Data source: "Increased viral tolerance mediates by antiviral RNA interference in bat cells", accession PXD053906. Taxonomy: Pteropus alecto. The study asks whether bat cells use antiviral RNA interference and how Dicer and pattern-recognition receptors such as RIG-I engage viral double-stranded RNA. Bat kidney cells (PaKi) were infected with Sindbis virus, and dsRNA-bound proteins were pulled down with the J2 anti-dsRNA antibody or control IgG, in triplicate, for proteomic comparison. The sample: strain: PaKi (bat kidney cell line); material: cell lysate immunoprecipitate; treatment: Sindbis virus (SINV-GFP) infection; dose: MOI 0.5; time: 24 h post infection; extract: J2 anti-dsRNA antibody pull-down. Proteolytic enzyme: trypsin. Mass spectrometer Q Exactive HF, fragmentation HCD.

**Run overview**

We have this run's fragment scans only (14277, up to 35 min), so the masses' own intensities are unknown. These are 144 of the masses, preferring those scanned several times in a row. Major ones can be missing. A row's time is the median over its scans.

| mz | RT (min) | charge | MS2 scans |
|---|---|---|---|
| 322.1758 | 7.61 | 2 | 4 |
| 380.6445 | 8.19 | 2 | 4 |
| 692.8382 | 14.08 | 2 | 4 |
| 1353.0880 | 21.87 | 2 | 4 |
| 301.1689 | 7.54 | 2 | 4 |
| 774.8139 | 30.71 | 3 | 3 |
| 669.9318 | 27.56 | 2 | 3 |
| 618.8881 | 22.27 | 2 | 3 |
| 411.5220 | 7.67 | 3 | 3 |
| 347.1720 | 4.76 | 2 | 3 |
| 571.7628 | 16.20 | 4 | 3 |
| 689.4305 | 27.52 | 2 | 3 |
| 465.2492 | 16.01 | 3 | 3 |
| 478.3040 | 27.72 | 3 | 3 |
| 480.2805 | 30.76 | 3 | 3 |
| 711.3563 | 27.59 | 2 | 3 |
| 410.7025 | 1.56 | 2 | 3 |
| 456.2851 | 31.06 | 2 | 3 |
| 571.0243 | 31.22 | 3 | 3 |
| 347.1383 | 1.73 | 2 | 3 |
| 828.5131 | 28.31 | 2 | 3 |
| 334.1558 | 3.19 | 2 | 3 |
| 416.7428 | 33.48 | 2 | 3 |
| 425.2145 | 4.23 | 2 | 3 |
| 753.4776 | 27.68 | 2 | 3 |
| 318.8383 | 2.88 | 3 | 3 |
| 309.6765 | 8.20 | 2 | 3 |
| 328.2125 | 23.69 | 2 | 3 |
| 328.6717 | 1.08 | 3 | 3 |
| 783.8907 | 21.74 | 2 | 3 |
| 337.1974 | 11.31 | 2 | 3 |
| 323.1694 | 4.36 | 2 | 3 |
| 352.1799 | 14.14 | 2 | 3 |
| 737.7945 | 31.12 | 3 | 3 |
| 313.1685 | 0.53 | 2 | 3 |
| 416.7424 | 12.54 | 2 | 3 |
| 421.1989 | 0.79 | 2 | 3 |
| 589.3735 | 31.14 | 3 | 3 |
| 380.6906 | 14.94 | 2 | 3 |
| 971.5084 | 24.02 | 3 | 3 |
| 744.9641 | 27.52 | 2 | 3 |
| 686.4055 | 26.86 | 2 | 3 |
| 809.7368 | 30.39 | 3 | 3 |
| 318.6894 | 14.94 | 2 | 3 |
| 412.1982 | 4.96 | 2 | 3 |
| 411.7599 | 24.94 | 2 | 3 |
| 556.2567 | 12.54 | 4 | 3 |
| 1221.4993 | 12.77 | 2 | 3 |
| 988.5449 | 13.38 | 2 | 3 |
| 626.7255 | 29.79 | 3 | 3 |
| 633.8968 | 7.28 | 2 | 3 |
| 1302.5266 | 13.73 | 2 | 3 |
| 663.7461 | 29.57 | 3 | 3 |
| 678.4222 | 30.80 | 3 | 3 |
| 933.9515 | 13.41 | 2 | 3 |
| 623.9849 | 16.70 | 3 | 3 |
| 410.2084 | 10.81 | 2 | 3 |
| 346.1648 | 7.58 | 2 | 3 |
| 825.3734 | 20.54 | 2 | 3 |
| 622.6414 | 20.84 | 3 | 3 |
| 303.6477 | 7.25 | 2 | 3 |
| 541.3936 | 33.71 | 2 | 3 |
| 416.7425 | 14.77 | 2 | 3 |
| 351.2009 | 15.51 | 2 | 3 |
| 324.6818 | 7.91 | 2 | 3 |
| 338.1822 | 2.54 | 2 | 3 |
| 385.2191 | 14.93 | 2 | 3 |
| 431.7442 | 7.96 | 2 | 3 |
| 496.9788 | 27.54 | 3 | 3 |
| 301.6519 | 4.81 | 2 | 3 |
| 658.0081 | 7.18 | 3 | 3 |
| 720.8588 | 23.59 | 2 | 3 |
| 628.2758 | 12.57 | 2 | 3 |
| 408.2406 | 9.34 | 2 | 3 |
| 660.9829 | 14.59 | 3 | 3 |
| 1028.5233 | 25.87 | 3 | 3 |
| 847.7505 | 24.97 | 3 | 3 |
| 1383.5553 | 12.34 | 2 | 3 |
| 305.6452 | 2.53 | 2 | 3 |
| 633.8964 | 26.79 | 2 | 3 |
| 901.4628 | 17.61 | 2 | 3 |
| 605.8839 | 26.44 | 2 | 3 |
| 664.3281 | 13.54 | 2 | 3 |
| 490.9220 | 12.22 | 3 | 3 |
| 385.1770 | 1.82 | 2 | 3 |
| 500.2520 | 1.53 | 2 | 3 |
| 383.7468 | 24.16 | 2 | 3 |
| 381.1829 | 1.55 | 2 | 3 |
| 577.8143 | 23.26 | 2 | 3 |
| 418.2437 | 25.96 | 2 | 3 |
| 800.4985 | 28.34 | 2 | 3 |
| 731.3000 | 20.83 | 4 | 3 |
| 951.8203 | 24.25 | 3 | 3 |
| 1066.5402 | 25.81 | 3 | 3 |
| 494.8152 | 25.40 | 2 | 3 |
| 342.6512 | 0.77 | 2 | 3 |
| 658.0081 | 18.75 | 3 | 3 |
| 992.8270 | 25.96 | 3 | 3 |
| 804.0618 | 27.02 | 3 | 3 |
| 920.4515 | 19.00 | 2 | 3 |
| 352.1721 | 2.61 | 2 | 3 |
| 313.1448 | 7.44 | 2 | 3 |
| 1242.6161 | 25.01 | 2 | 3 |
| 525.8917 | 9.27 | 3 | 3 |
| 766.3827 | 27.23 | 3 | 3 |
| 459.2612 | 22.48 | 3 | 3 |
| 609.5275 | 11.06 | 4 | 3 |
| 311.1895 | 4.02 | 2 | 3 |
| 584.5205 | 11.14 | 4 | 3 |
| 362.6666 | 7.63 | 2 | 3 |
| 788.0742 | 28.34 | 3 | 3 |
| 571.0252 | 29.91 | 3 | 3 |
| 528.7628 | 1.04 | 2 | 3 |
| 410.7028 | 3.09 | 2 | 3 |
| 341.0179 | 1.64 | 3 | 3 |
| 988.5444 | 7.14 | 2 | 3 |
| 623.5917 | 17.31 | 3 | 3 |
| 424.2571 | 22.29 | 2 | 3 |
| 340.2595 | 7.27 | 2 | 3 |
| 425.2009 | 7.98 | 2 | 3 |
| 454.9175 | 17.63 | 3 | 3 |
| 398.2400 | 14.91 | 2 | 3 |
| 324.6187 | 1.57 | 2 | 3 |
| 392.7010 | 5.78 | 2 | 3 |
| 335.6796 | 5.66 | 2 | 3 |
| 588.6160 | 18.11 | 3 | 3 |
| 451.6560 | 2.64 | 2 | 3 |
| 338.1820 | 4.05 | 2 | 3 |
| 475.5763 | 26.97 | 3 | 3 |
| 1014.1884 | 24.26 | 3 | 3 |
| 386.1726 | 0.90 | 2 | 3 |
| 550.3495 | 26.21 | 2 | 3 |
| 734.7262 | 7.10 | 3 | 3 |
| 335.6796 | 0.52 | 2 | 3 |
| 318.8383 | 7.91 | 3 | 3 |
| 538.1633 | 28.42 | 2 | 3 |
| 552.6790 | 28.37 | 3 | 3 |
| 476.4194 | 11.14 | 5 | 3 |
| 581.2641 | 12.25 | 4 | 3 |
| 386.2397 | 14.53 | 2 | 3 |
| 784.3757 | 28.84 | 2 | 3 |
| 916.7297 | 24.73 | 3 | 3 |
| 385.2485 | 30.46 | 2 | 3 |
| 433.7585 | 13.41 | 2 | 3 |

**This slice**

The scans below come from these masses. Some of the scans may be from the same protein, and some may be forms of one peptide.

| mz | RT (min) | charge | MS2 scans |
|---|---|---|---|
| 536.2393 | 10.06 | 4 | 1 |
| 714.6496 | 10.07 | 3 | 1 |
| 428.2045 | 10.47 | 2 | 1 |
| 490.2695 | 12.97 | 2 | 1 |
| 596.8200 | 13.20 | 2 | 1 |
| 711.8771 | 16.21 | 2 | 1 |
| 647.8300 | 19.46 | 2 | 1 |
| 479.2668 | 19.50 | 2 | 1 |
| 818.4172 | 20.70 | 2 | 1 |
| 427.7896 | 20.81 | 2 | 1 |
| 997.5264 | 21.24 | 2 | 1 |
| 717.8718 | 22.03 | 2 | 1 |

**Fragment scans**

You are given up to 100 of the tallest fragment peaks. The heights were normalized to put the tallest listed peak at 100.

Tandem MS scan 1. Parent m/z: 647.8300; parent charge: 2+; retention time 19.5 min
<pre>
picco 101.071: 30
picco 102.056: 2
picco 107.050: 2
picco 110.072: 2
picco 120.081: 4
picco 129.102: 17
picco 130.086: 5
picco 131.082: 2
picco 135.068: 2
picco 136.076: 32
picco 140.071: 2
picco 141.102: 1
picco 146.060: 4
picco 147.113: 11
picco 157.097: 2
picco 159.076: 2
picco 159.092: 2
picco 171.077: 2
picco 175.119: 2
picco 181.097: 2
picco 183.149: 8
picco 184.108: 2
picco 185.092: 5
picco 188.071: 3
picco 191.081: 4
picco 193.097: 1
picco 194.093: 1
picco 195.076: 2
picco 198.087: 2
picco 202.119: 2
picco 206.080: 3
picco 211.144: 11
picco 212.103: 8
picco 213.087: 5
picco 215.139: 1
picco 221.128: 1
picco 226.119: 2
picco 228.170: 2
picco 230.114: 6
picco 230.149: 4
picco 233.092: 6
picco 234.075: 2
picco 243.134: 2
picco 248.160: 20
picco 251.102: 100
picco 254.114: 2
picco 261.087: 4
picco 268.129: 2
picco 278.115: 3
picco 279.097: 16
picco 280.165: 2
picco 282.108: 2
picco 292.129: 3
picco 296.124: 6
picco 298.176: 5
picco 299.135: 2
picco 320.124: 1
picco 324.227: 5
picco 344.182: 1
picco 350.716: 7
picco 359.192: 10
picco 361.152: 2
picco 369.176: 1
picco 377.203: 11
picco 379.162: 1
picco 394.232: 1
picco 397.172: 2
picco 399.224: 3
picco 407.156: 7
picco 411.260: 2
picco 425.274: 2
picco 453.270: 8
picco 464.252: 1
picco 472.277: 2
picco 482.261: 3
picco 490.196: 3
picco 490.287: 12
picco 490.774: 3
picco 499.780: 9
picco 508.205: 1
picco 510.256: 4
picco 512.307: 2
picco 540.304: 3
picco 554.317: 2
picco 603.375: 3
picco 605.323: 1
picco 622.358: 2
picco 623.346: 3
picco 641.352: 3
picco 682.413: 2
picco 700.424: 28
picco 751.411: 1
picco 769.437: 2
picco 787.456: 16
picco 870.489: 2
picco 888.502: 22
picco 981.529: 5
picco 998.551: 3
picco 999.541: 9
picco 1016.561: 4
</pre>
Peak assignments:
* 147.113 = y1 +K
* 248.160 = y2 +T
* 377.203 = y3 +E
* 490.287 = y4 +L
* 603.375 = y5 +L
* 700.424 = y6 +P
* 350.716 = y6++
* 787.456 = y7 +S
* 394.232 = y7++
* 888.502 = y8 +T
* 1016.561 = y9 +Q
* 279.097 = b2 +DY
* 407.156 = b3 +Q
* 508.205 = b4 +T
* 129.102 = y1-H2O
* 130.086 = y1-NH3
* 230.149 = y2-H2O
* 359.192 = y3-H2O
* 472.277 = y4-H2O
* 682.413 = y6-H2O
* 870.489 = y8-H2O
* 998.551 = y9-H2O
* 999.541 = y9-NH3
* 499.780 = y9-H2O++
* 261.087 = b2-H2O
* 490.196 = b4-H2O
* 251.102 = a2
* 379.162 = a3
* 157.097 = int SP-CO
* 183.149 = int PL-CO
* 185.092 = int SP
* 202.119 = int QT-CO
* 211.144 = int PL
* 212.103 = int QT-H2O
* 215.139 = int LE-CO
* 230.114 = int QT
* 243.134 = int LE
* 280.165 = int SPL-H2O
* 292.129 = int YQ
* 298.176 = int SPL
* 324.227 = int PLL
* 344.182 = int LET
* 399.224 = int TSPL
* 411.260 = int SPLL
* 453.270 = int PLLE
* 554.317 = int PLLET
* 101.071 = imm Q
* 102.056 = imm E
* 136.076 = imm Y
Top candidate: DYQTSPLLETK
Confidence: 99%
From: Scinderin (PAL_GLEAN10021783, L5KNQ4)

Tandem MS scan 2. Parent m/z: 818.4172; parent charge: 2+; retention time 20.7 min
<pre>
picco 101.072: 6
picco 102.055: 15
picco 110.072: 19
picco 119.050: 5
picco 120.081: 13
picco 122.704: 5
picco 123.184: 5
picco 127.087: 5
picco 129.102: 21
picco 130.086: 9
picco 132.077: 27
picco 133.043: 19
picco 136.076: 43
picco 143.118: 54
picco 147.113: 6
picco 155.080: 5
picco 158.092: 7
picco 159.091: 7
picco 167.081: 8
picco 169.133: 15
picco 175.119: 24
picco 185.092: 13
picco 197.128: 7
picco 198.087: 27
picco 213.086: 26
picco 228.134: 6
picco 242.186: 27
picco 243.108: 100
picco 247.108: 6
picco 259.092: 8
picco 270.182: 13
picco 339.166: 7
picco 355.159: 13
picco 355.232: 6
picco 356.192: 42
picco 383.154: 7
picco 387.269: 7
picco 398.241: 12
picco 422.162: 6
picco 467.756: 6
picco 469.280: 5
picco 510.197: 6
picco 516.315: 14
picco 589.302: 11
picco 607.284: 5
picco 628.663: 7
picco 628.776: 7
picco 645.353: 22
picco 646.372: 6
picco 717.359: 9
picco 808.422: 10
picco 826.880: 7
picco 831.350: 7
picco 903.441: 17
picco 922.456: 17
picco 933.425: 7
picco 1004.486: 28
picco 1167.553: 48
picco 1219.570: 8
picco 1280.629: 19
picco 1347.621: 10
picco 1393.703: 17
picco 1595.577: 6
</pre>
Peak assignments:
* 175.119 = y1 +R
* 589.302 = y6
* 717.359 = y7 +Q
* 903.441 = y8 +W
* 1004.486 = y9 +T
* 1167.553 = y10 +Y
* 1280.629 = y11 +I
* 1393.703 = y12 +I
* 243.108 = b2 +[Carbamidomethyl]-GQ
* 356.192 = b3 +I
* 469.280 = b4 +I
* 158.092 = y1-NH3
* 339.166 = b3-NH3
* 355.232 = int QII
* 101.072 = imm Q
* 136.076 = imm Y
* 159.091 = imm W
Top candidate: [Carbamidomethyl]-GQIIYTWQGANATR
Confidence: 70%
From: Scinderin (PAL_GLEAN10021783, L5KNQ4), if the peptide is right

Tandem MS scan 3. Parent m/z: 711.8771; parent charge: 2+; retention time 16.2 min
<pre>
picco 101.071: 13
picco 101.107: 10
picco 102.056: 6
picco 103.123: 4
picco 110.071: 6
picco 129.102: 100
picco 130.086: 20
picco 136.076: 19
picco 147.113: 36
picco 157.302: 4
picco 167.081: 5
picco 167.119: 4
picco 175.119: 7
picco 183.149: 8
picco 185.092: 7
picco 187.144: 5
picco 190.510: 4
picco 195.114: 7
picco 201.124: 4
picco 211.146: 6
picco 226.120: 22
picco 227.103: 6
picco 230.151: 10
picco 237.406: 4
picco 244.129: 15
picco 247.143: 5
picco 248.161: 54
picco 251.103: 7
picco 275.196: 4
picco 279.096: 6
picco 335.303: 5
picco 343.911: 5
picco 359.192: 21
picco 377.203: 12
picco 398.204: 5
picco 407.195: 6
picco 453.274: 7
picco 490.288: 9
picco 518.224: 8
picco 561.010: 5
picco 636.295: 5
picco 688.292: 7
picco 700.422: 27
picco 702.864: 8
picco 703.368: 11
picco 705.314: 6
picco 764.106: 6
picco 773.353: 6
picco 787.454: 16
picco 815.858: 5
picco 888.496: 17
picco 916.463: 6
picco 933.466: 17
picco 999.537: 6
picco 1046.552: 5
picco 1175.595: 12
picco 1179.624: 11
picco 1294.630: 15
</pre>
Against scan 1, this peptide measures about 128.09 Da heavier. The peaks in common include scan 1's y1, y2, y3, y4, y6, y7 and y8. Moved by the same mass: scan 1's b2 to 407.195 (b3 here), b4 to 636.295 (b5 here).
Peak assignments:
* 147.113 = y1 +K
* 248.161 = y2 +T
* 377.203 = y3 +E
* 490.288 = y4 +L
* 700.422 = y6 +PL
* 787.454 = y7 +S
* 888.496 = y8 +T
* 1179.624 = y10 +YQ
* 244.129 = b2 +KD
* 407.195 = b3 +Y
* 636.295 = b5 +QT
* 933.466 = b8 +SPL
* 1046.552 = b9 +L
* 1175.595 = b10 +E
* 129.102 = y1-H2O
* 130.086 = y1-NH3
* 230.151 = y2-H2O
* 359.192 = y3-H2O
* 999.537 = y9-NH3
* 226.120 = b2-H2O
* 227.103 = b2-NH3
* 518.224 = b4-NH3
* 705.314 = b6-H2O
* 101.107 = a1
* 702.864 = p-H2O++
* 703.368 = p-NH3++
* 167.081 = int SP-H2O
* 183.149 = int PL-CO
* 185.092 = int SP
* 211.146 = int PL
* 251.103 = int DY-CO
* 279.096 = int DY
* 453.274 = int PLLE
* 101.071 = imm Q
* 102.056 = imm E
* 136.076 = imm Y
Top candidate: KDYQTSPLLETK
Confidence: 99%
From: Scinderin (PAL_GLEAN10021783, L5KNQ4)

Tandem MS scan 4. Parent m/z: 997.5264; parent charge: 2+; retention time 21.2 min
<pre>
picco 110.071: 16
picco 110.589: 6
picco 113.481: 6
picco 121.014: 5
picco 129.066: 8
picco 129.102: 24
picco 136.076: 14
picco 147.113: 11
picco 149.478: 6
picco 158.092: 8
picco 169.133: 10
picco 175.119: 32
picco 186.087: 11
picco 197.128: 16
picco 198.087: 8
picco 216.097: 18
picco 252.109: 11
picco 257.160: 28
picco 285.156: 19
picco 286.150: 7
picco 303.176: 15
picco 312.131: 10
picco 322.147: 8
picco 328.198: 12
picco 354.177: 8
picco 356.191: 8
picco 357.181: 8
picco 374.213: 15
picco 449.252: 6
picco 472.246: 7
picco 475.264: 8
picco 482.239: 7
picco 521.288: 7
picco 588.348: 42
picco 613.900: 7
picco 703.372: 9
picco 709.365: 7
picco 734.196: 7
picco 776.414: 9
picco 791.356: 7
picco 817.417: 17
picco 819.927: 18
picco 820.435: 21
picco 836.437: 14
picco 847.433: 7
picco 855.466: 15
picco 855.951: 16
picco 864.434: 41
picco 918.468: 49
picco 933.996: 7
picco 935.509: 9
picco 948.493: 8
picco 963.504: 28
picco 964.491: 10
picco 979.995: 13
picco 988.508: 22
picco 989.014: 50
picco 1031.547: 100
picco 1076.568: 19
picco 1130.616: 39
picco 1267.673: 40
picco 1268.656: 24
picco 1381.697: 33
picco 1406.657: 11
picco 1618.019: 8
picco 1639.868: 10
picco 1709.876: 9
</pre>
Peak assignments:
* 175.119 = y1 +R
* 303.176 = y2 +Q
* 374.213 = y3 +A
* 475.264 = y4 +T
* 588.348 = y5 +L
* 703.372 = y6 +D
* 817.417 = y7 +N
* 918.468 = y8 +T
* 1031.547 = y9 +L
* 1130.616 = y10 +V
* 1267.673 = y11 +H
* 1381.697 = y12 +N
* 776.414 = y14++ +GL
* 819.927 = y15++ +S
* 1709.876 = y16 +A
* 129.066 = b2 +AG
* 186.087 = b3 +G
* 285.156 = b4 +V
* 356.191 = b5 +A
* 864.434 = b10
* 963.504 = b11 +V
* 1076.568 = b12 +L
* 286.150 = y2-NH3
* 482.239 = b7-H2O
* 709.365 = b9-H2O
* 158.092 = a3
* 257.160 = a4
* 328.198 = a5
* 836.437 = a10
* 935.509 = a11
* 988.508 = p-H2O++
* 989.014 = p-NH3++
* 198.087 = int TN-H2O
* 216.097 = int TN
* 252.109 = int NH
* 110.071 = imm H
* 820.435 = y15++ 13C
Top candidate: AGGVASGLNHVLTNDLTAQR
Confidence: 99%
From: Scinderin (PAL_GLEAN10021783, L5KNQ4)

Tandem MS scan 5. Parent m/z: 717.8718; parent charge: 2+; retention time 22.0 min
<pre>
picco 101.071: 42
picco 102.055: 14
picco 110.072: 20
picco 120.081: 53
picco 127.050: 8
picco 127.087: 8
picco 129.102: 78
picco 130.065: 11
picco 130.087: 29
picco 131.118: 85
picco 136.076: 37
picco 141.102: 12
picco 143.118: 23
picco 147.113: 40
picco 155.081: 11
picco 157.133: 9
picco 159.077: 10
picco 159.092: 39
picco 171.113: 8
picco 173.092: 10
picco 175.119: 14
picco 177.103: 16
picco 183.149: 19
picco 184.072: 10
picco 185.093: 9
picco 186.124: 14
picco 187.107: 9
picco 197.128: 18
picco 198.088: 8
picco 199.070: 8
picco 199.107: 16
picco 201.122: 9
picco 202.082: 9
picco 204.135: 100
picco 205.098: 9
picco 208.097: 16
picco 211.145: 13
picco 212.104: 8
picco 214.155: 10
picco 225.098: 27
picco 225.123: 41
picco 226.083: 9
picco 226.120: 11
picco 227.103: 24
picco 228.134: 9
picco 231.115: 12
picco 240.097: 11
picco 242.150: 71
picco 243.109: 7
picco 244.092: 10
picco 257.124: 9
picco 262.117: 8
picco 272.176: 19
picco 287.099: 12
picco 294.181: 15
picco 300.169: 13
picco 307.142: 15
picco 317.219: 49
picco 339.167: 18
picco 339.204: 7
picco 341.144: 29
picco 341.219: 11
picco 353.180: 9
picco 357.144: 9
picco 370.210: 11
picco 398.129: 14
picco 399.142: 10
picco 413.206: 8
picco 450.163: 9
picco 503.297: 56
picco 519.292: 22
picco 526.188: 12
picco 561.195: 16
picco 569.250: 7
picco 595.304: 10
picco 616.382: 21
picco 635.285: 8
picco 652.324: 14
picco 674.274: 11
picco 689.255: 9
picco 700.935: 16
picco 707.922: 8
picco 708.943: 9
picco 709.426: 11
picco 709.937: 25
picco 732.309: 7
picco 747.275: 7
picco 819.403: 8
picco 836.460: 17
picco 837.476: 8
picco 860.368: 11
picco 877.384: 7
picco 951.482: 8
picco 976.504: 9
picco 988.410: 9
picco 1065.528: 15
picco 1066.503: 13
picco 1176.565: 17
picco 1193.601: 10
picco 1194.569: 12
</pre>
Peak assignments:
* 147.113 = y1 +K
* 204.135 = y2 +G
* 317.219 = y3 +I
* 503.297 = y4 +W
* 616.382 = y5 +I
* 836.460 = y7 +GY
* 951.482 = y8 +N[Deamidated]
* 1065.528 = y9 +N
* 1193.601 = y10 +Q
* 242.150 = b2 +LQ
* 370.210 = b3 +Q
* 129.102 = y1-H2O
* 130.087 = y1-NH3
* 186.124 = y2-H2O
* 187.107 = y2-NH3
* 1176.565 = y10-NH3
* 225.123 = b2-NH3
* 353.180 = b3-NH3
* 214.155 = a2
* 287.099 = int NN[Deamidated]G
* 450.163 = int NN[Deamidated]GY
* 101.071 = imm Q
* 136.076 = imm Y
* 159.092 = imm W
Top candidate: LQQNN[Deamidated]GYIWIGK
Confidence: 98%
From: Scinderin (PAL_GLEAN10021783, L5KNQ4)

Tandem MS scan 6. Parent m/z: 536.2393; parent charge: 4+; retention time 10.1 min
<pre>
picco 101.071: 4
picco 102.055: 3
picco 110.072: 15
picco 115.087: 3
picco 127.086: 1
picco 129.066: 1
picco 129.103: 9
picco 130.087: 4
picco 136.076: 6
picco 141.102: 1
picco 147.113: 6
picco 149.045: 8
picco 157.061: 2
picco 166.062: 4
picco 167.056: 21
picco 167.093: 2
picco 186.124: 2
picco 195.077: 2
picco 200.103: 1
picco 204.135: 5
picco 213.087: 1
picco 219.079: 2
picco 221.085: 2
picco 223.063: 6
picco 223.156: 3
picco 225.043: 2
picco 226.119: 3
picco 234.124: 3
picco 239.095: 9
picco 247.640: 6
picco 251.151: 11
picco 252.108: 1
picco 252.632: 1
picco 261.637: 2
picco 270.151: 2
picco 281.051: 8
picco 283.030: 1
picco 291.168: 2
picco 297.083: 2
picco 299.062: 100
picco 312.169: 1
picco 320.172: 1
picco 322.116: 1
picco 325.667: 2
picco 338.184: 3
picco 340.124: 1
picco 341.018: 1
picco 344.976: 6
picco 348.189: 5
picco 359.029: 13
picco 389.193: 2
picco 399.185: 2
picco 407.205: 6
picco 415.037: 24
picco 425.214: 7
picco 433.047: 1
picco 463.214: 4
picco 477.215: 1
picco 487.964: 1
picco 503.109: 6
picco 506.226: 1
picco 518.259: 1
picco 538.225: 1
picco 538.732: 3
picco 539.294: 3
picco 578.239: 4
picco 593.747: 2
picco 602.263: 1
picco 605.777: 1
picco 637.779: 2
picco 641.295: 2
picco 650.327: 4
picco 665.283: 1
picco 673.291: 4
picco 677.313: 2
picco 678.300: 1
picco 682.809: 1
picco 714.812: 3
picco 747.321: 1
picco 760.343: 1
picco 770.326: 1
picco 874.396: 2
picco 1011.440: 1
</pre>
Peak assignments:
* 147.113 = y1 +K
* 204.135 = y2 +G
* 291.168 = y3 +S
* 348.189 = y4 +G
* 463.214 = y5 +D
* 578.239 = y6 +D
* 677.313 = y7 +V
* 538.225 = y10++ +HNM[Oxidation]
* 602.263 = y11++ +Q
* 637.779 = y12++ +A
* 673.291 = y13++ +A
* 251.151 = b2 +LH
* 338.184 = b3 +S
* 425.214 = b4 +S
* 261.637 = b5++ +P
* 650.327 = b6 +Q
* 325.667 = b6++
* 399.185 = b7++ +M[Oxidation]
* 129.103 = y1-H2O
* 130.087 = y1-NH3
* 186.124 = y2-H2O
* 760.343 = y8-CH4SO
* 874.396 = y9-CH4SO
* 506.226 = y10-CH4SO++
* 593.747 = y11-NH3++
* 605.777 = y12-CH4SO++
* 641.295 = y13-CH4SO++
* 320.172 = b3-H2O
* 407.205 = b4-H2O
* 252.632 = b5-H2O++
* 223.156 = a2
* 101.071 = imm Q
* 110.072 = imm H
Top candidate: LHSSPQM[Oxidation]AAQHNM[Oxidation]VDDGSGK
Confidence: 99%
From: Scinderin (PAL_GLEAN10021783, L5KNQ4)

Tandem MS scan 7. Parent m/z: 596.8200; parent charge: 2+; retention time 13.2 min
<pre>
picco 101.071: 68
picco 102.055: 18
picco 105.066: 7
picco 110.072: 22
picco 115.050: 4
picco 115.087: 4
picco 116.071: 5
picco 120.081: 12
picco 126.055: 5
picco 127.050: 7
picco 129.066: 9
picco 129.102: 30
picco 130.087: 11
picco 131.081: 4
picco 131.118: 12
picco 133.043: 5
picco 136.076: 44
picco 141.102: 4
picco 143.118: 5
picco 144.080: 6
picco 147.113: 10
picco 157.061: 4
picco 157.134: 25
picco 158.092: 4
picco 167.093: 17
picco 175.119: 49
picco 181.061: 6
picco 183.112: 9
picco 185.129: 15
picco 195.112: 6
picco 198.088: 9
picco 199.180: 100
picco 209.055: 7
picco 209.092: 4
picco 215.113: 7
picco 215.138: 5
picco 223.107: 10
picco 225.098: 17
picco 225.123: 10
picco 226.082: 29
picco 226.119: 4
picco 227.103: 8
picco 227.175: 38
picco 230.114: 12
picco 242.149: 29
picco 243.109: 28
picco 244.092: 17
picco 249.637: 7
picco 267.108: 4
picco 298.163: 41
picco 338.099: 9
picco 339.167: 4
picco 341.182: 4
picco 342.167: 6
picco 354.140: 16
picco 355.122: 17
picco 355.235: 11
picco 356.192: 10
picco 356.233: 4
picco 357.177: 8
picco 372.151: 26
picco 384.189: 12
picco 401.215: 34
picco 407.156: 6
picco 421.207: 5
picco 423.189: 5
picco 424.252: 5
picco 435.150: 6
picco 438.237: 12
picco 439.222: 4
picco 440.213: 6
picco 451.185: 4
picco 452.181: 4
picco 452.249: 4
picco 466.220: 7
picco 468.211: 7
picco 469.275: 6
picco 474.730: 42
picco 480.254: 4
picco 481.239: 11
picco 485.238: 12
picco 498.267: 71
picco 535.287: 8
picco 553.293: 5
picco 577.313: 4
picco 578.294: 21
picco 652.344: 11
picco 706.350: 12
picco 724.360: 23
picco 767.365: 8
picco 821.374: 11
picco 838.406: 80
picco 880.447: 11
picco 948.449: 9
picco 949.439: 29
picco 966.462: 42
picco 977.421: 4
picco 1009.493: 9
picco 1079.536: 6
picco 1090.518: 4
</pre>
Peak assignments:
* 175.119 = y1 +R
* 401.215 = y3 +PE
* 498.267 = y4 +P
* 298.163 = y5++ +P
* 724.360 = y6 +E
* 838.406 = y7 +N
* 966.462 = y8 +Q
* 227.175 = b2 +IL
* 355.235 = b3 +Q
* 469.275 = b4 +N
* 158.092 = y1-NH3
* 384.189 = y3-NH3
* 480.254 = y4-H2O
* 481.239 = y4-NH3
* 577.313 = y5-H2O
* 578.294 = y5-NH3
* 706.350 = y6-H2O
* 821.374 = y7-NH3
* 948.449 = y8-H2O
* 949.439 = y8-NH3
* 474.730 = y8-H2O++
* 452.249 = b4-NH3
* 199.180 = a2
* 195.112 = int PP
* 209.092 = int EP-H2O
* 215.113 = int QN-CO
* 226.082 = int NE-H2O
* 227.103 = int EP
* 242.149 = int LQ
* 243.109 = int QN
* 244.092 = int NE
* 354.140 = int QNE-H2O
* 356.192 = int LQN
* 372.151 = int QNE
* 421.207 = int EPPP
* 485.238 = int LQNE
* 101.071 = imm Q
* 102.055 = imm E
Top candidate: ILQNEPPPER
Confidence: 99%
From: Double-stranded RNA-binding protein Staufen homolog 1 (PAL_GLEAN10024452, L5K0J5)

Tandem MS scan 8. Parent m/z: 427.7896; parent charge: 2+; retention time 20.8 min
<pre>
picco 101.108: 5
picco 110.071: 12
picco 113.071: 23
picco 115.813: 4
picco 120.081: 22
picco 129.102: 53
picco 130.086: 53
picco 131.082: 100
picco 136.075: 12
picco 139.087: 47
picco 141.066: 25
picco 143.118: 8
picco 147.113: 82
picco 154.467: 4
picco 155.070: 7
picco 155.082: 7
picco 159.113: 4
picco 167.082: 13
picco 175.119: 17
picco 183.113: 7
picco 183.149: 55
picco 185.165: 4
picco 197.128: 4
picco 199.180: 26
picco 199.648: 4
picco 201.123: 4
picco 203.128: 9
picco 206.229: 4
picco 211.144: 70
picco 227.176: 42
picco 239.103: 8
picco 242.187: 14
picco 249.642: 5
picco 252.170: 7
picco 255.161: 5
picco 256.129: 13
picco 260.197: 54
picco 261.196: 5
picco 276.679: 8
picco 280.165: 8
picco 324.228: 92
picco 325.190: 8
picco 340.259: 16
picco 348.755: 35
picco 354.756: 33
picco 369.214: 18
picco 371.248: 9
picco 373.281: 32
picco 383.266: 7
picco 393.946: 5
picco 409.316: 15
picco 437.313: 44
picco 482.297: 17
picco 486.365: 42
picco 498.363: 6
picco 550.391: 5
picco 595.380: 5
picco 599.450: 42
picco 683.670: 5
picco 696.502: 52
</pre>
Peak assignments:
* 147.113 = y1 +K
* 260.197 = y2 +L
* 373.281 = y3 +I
* 486.365 = y4 +L
* 599.450 = y5 +I
* 696.502 = y6 +P
* 348.755 = y6++
* 256.129 = b3 +GTP
* 369.214 = b4 +I
* 482.297 = b5 +L
* 595.380 = b6 +I
* 129.102 = y1-H2O
* 130.086 = y1-NH3
* 242.187 = y2-H2O
* 141.066 = b2-H2O
* 131.082 = a2
* 183.149 = int PI-CO
* 199.180 = int IL-CO
* 211.144 = int PI
* 227.176 = int IL
* 324.228 = int PIL
* 340.259 = int ILI
* 437.313 = int PILI
* 101.108 = imm K
Top candidate: GTPILILK
Confidence: 99%
From: a variant or close relative of Scinderin (PAL_GLEAN10021783, L5KNQ4)

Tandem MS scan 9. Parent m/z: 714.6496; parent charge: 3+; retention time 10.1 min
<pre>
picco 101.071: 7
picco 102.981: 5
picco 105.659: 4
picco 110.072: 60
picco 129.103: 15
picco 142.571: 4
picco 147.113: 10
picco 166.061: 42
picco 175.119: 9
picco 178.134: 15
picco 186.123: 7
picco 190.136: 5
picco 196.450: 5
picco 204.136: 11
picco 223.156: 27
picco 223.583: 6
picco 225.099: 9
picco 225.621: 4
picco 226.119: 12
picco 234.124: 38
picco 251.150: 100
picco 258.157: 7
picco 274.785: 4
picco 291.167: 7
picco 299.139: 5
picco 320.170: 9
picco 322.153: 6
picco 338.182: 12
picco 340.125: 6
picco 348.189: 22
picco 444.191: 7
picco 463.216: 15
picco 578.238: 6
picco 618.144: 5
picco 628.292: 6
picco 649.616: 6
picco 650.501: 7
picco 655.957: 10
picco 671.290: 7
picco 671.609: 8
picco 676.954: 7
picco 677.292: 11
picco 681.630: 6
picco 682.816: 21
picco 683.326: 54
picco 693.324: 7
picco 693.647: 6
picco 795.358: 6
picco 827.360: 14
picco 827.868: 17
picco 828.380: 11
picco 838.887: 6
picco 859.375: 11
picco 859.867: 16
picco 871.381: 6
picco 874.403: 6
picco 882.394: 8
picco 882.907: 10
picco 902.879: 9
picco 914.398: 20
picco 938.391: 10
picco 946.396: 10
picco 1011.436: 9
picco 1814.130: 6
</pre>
Same neutral mass as scan 6, in a different charge state and at about the same time. Recurring here: that scan's b2, b3, y1, y2, y3, y4, y5 and y6.
Peak assignments:
* 147.113 = y1 +K
* 204.136 = y2 +G
* 291.167 = y3 +S
* 348.189 = y4 +G
* 463.216 = y5 +D
* 578.238 = y6 +D
* 938.391 = y9 +NM[Oxidation]V
* 859.375 = y16++
* 902.879 = y17++ +S
* 946.396 = y18++ +S
* 676.954 = y19+++ +H
* 251.150 = b2 +LH
* 338.182 = b3 +S
* 129.103 = y1-H2O
* 186.123 = y2-H2O
* 914.398 = y18-CH4SO++
* 320.170 = b3-H2O
* 223.156 = a2
* 444.191 = int PQM[Oxidation]A
* 101.071 = imm Q
* 110.072 = imm H
* 677.292 = y19+++ 13C
Top candidate: LHSSPQM[Oxidation]AAQHNM[Oxidation]VDDGSGK
Confidence: 99%
From: Scinderin (PAL_GLEAN10021783, L5KNQ4)

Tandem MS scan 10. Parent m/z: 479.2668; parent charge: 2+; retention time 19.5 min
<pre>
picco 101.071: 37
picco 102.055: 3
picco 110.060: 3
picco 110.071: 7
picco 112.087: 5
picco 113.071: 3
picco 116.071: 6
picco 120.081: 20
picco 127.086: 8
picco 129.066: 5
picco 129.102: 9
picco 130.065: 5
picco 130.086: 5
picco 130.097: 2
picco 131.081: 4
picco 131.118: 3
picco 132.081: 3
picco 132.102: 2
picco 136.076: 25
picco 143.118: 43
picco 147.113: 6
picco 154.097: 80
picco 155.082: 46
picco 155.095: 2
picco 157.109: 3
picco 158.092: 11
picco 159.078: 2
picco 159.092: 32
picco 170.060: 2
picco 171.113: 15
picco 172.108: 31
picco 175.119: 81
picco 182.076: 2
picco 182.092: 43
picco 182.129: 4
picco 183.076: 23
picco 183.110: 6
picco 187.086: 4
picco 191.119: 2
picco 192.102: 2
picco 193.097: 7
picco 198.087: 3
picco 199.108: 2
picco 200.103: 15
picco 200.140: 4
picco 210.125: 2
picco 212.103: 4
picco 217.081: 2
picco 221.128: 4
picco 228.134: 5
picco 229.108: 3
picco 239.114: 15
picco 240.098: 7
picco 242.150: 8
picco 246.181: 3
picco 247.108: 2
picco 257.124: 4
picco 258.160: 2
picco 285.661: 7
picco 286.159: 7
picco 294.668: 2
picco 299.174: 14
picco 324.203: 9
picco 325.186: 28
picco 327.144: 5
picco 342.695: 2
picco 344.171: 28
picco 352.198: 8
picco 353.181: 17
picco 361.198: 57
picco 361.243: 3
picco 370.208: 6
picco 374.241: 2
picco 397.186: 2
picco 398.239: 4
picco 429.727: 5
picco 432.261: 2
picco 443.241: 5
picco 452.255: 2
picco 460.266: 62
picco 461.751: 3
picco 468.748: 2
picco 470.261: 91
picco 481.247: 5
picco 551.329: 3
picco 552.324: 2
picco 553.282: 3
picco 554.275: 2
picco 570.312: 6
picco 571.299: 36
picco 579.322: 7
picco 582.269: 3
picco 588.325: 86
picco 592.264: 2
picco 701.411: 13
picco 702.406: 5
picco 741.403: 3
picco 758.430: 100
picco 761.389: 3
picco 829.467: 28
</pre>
Peak assignments:
* 175.119 = y1 +R
* 361.198 = y2 +W
* 460.266 = y3 +V
* 588.325 = y4 +Q
* 294.668 = y4++
* 701.411 = y5 +L
* 758.430 = y6 +G
* 829.467 = y7 +A
* 200.103 = b2 +QA
* 257.124 = b3 +G
* 370.208 = b4 +L
* 157.109 = y1-H2O
* 158.092 = y1-NH3
* 344.171 = y2-NH3
* 443.241 = y3-NH3
* 570.312 = y4-H2O
* 571.299 = y4-NH3
* 342.695 = y5-NH3++
* 741.403 = y6-NH3
* 182.092 = b2-H2O
* 183.076 = b2-NH3
* 239.114 = b3-H2O
* 240.098 = b3-NH3
* 352.198 = b4-H2O
* 353.181 = b4-NH3
* 579.322 = b6-H2O
* 101.071 = a1
* 172.108 = a2
* 470.261 = p-H2O++
* 129.066 = int AG
* 143.118 = int GL-CO
* 171.113 = int GL
* 200.140 = int QV-CO
* 228.134 = int QV
* 242.150 = int LQ
* 299.174 = int GLQ
* 398.239 = int GLQV
* 112.087 = imm R-NH3
* 159.092 = imm W
Top candidate: QAGLQVWR
Confidence: 99%
From: Scinderin (PAL_GLEAN10021783, L5KNQ4)

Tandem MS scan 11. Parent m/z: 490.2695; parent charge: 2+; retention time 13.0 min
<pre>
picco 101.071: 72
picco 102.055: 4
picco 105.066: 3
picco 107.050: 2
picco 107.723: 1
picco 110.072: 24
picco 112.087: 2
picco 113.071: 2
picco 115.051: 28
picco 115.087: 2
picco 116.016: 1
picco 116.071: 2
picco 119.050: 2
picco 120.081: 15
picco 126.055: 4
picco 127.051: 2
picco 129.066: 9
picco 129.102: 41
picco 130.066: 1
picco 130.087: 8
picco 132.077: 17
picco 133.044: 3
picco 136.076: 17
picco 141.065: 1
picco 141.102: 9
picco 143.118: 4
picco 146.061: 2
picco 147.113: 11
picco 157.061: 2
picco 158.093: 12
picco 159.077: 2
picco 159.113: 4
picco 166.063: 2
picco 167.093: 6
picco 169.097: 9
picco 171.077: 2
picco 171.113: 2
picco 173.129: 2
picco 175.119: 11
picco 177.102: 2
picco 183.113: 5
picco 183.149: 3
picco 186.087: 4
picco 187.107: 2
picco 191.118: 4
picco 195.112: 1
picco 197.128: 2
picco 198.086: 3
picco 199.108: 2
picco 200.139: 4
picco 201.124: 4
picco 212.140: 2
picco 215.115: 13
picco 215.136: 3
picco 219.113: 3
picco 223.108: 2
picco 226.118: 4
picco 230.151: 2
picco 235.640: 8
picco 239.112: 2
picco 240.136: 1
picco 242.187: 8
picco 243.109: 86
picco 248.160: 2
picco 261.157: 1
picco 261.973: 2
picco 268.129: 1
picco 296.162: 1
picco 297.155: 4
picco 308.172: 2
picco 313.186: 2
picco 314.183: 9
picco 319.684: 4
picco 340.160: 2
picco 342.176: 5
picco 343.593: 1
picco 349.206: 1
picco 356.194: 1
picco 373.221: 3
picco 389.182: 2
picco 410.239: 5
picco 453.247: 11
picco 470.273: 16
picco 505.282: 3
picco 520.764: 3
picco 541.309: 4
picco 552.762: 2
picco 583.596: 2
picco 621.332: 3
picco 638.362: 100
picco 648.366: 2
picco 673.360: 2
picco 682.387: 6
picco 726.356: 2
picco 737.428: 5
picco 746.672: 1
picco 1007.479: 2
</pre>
Peak assignments:
* 175.119 = y1 +R
* 373.221 = y3 +PT
* 470.273 = y4 +P
* 541.309 = y5 +A
* 638.362 = y6 +P
* 319.684 = y6++
* 737.428 = y7 +V
* 115.051 = b2 +GG
* 243.109 = b3 +Q
* 342.176 = b4 +V
* 158.093 = y1-NH3
* 356.194 = y3-NH3
* 453.247 = y4-NH3
* 621.332 = y6-NH3
* 215.115 = a3
* 314.183 = a4
* 141.102 = int PA-CO
* 169.097 = int PA
* 171.113 = int PT-CO
* 186.087 = int GQ
* 195.112 = int PP
* 197.128 = int VP
* 199.108 = int PT
* 296.162 = int PPT
* 101.071 = imm Q
* 112.087 = imm R-NH3
Top candidate: GGQVPAPPTR
Confidence: 99%
From: Scinderin (PAL_GLEAN10021783, L5KNQ4)

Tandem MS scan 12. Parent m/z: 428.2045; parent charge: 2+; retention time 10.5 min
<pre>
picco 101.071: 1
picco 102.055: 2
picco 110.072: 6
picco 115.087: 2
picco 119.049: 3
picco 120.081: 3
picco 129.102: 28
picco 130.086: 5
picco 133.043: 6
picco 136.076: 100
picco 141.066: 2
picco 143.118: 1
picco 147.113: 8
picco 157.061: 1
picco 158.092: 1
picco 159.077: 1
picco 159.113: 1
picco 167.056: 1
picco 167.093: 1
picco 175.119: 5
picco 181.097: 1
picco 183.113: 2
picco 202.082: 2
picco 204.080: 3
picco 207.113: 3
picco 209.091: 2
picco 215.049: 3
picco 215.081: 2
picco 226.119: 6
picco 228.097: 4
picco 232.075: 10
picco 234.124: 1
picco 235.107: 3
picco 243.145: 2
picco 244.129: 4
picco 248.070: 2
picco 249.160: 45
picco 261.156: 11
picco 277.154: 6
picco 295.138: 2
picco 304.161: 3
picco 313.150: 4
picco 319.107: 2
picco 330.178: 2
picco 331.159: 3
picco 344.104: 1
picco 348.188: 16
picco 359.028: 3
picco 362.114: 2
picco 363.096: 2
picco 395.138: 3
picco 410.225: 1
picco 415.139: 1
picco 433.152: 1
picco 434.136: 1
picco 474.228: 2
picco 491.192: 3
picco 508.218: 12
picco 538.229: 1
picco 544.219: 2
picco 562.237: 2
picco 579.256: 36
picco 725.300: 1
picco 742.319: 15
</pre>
Peak assignments:
* 147.113 = y1 +K
* 261.156 = y2 +N
* 579.256 = y5 +AC[Carbamidomethyl]S
* 742.319 = y6 +Y
* 277.154 = b2 +LY
* 348.188 = b3 +A
* 508.218 = b4 +C[Carbamidomethyl]
* 129.102 = y1-H2O
* 130.086 = y1-NH3
* 243.145 = y2-H2O
* 244.129 = y2-NH3
* 331.159 = y3-NH3
* 491.192 = y4-NH3
* 330.178 = b3-H2O
* 249.160 = a2
* 202.082 = int SN
* 204.080 = int AC[Carbamidomethyl]-CO
* 207.113 = int YA-CO
* 232.075 = int AC[Carbamidomethyl]
* 235.107 = int YA
* 248.070 = int C[Carbamidomethyl]S
* 319.107 = int AC[Carbamidomethyl]S
* 344.104 = int C[Carbamidomethyl]SN-H2O
* 362.114 = int C[Carbamidomethyl]SN
* 395.138 = int YAC[Carbamidomethyl]
* 433.152 = int AC[Carbamidomethyl]SN
* 133.043 = imm C(cam)
* 136.076 = imm Y
Top candidate: LYAC[Carbamidomethyl]SNK
Confidence: 99%
From: Scinderin (PAL_GLEAN10021783, L5KNQ4)

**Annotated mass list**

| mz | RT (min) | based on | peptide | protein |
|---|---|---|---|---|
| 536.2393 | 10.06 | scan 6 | LHSSPQM[Oxidation]AAQHNM[Oxidation]VDDGSGK | Scinderin (L5KNQ4) |
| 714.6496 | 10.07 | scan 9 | LHSSPQM[Oxidation]AAQHNM[Oxidation]VDDGSGK | Scinderin (L5KNQ4) |
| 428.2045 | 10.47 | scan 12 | LYAC[Carbamidomethyl]SNK | Scinderin (L5KNQ4) |
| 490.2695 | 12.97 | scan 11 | GGQVPAPPTR | Scinderin (L5KNQ4) |
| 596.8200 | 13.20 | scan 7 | ILQNEPPPER | Double-stranded RNA-binding protein Staufen homolog 1 (L5K0J5) |
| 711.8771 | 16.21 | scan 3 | KDYQTSPLLETK | Scinderin (L5KNQ4) |
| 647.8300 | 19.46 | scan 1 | DYQTSPLLETK | Scinderin (L5KNQ4) |
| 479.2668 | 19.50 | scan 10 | QAGLQVWR | Scinderin (L5KNQ4) |
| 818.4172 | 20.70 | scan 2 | [Carbamidomethyl]-GQIIYTWQGANATR (uncertain) | Scinderin (L5KNQ4), if the peptide is right |
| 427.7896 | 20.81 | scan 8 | GTPILILK | a variant or close relative of Scinderin (L5KNQ4) |
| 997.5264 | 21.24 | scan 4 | AGGVASGLNHVLTNDLTAQR | Scinderin (L5KNQ4) |
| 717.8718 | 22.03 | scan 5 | LQQNN[Deamidated]GYIWIGK | Scinderin (L5KNQ4) |

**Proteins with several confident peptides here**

- Scans 1, 3, 4, 5, 6, 8, 9, 10, 11 and 12: 9 peptides of Scinderin (PAL_GLEAN10021783, L5KNQ4) or of its close relatives. Scan 2 may belong here too.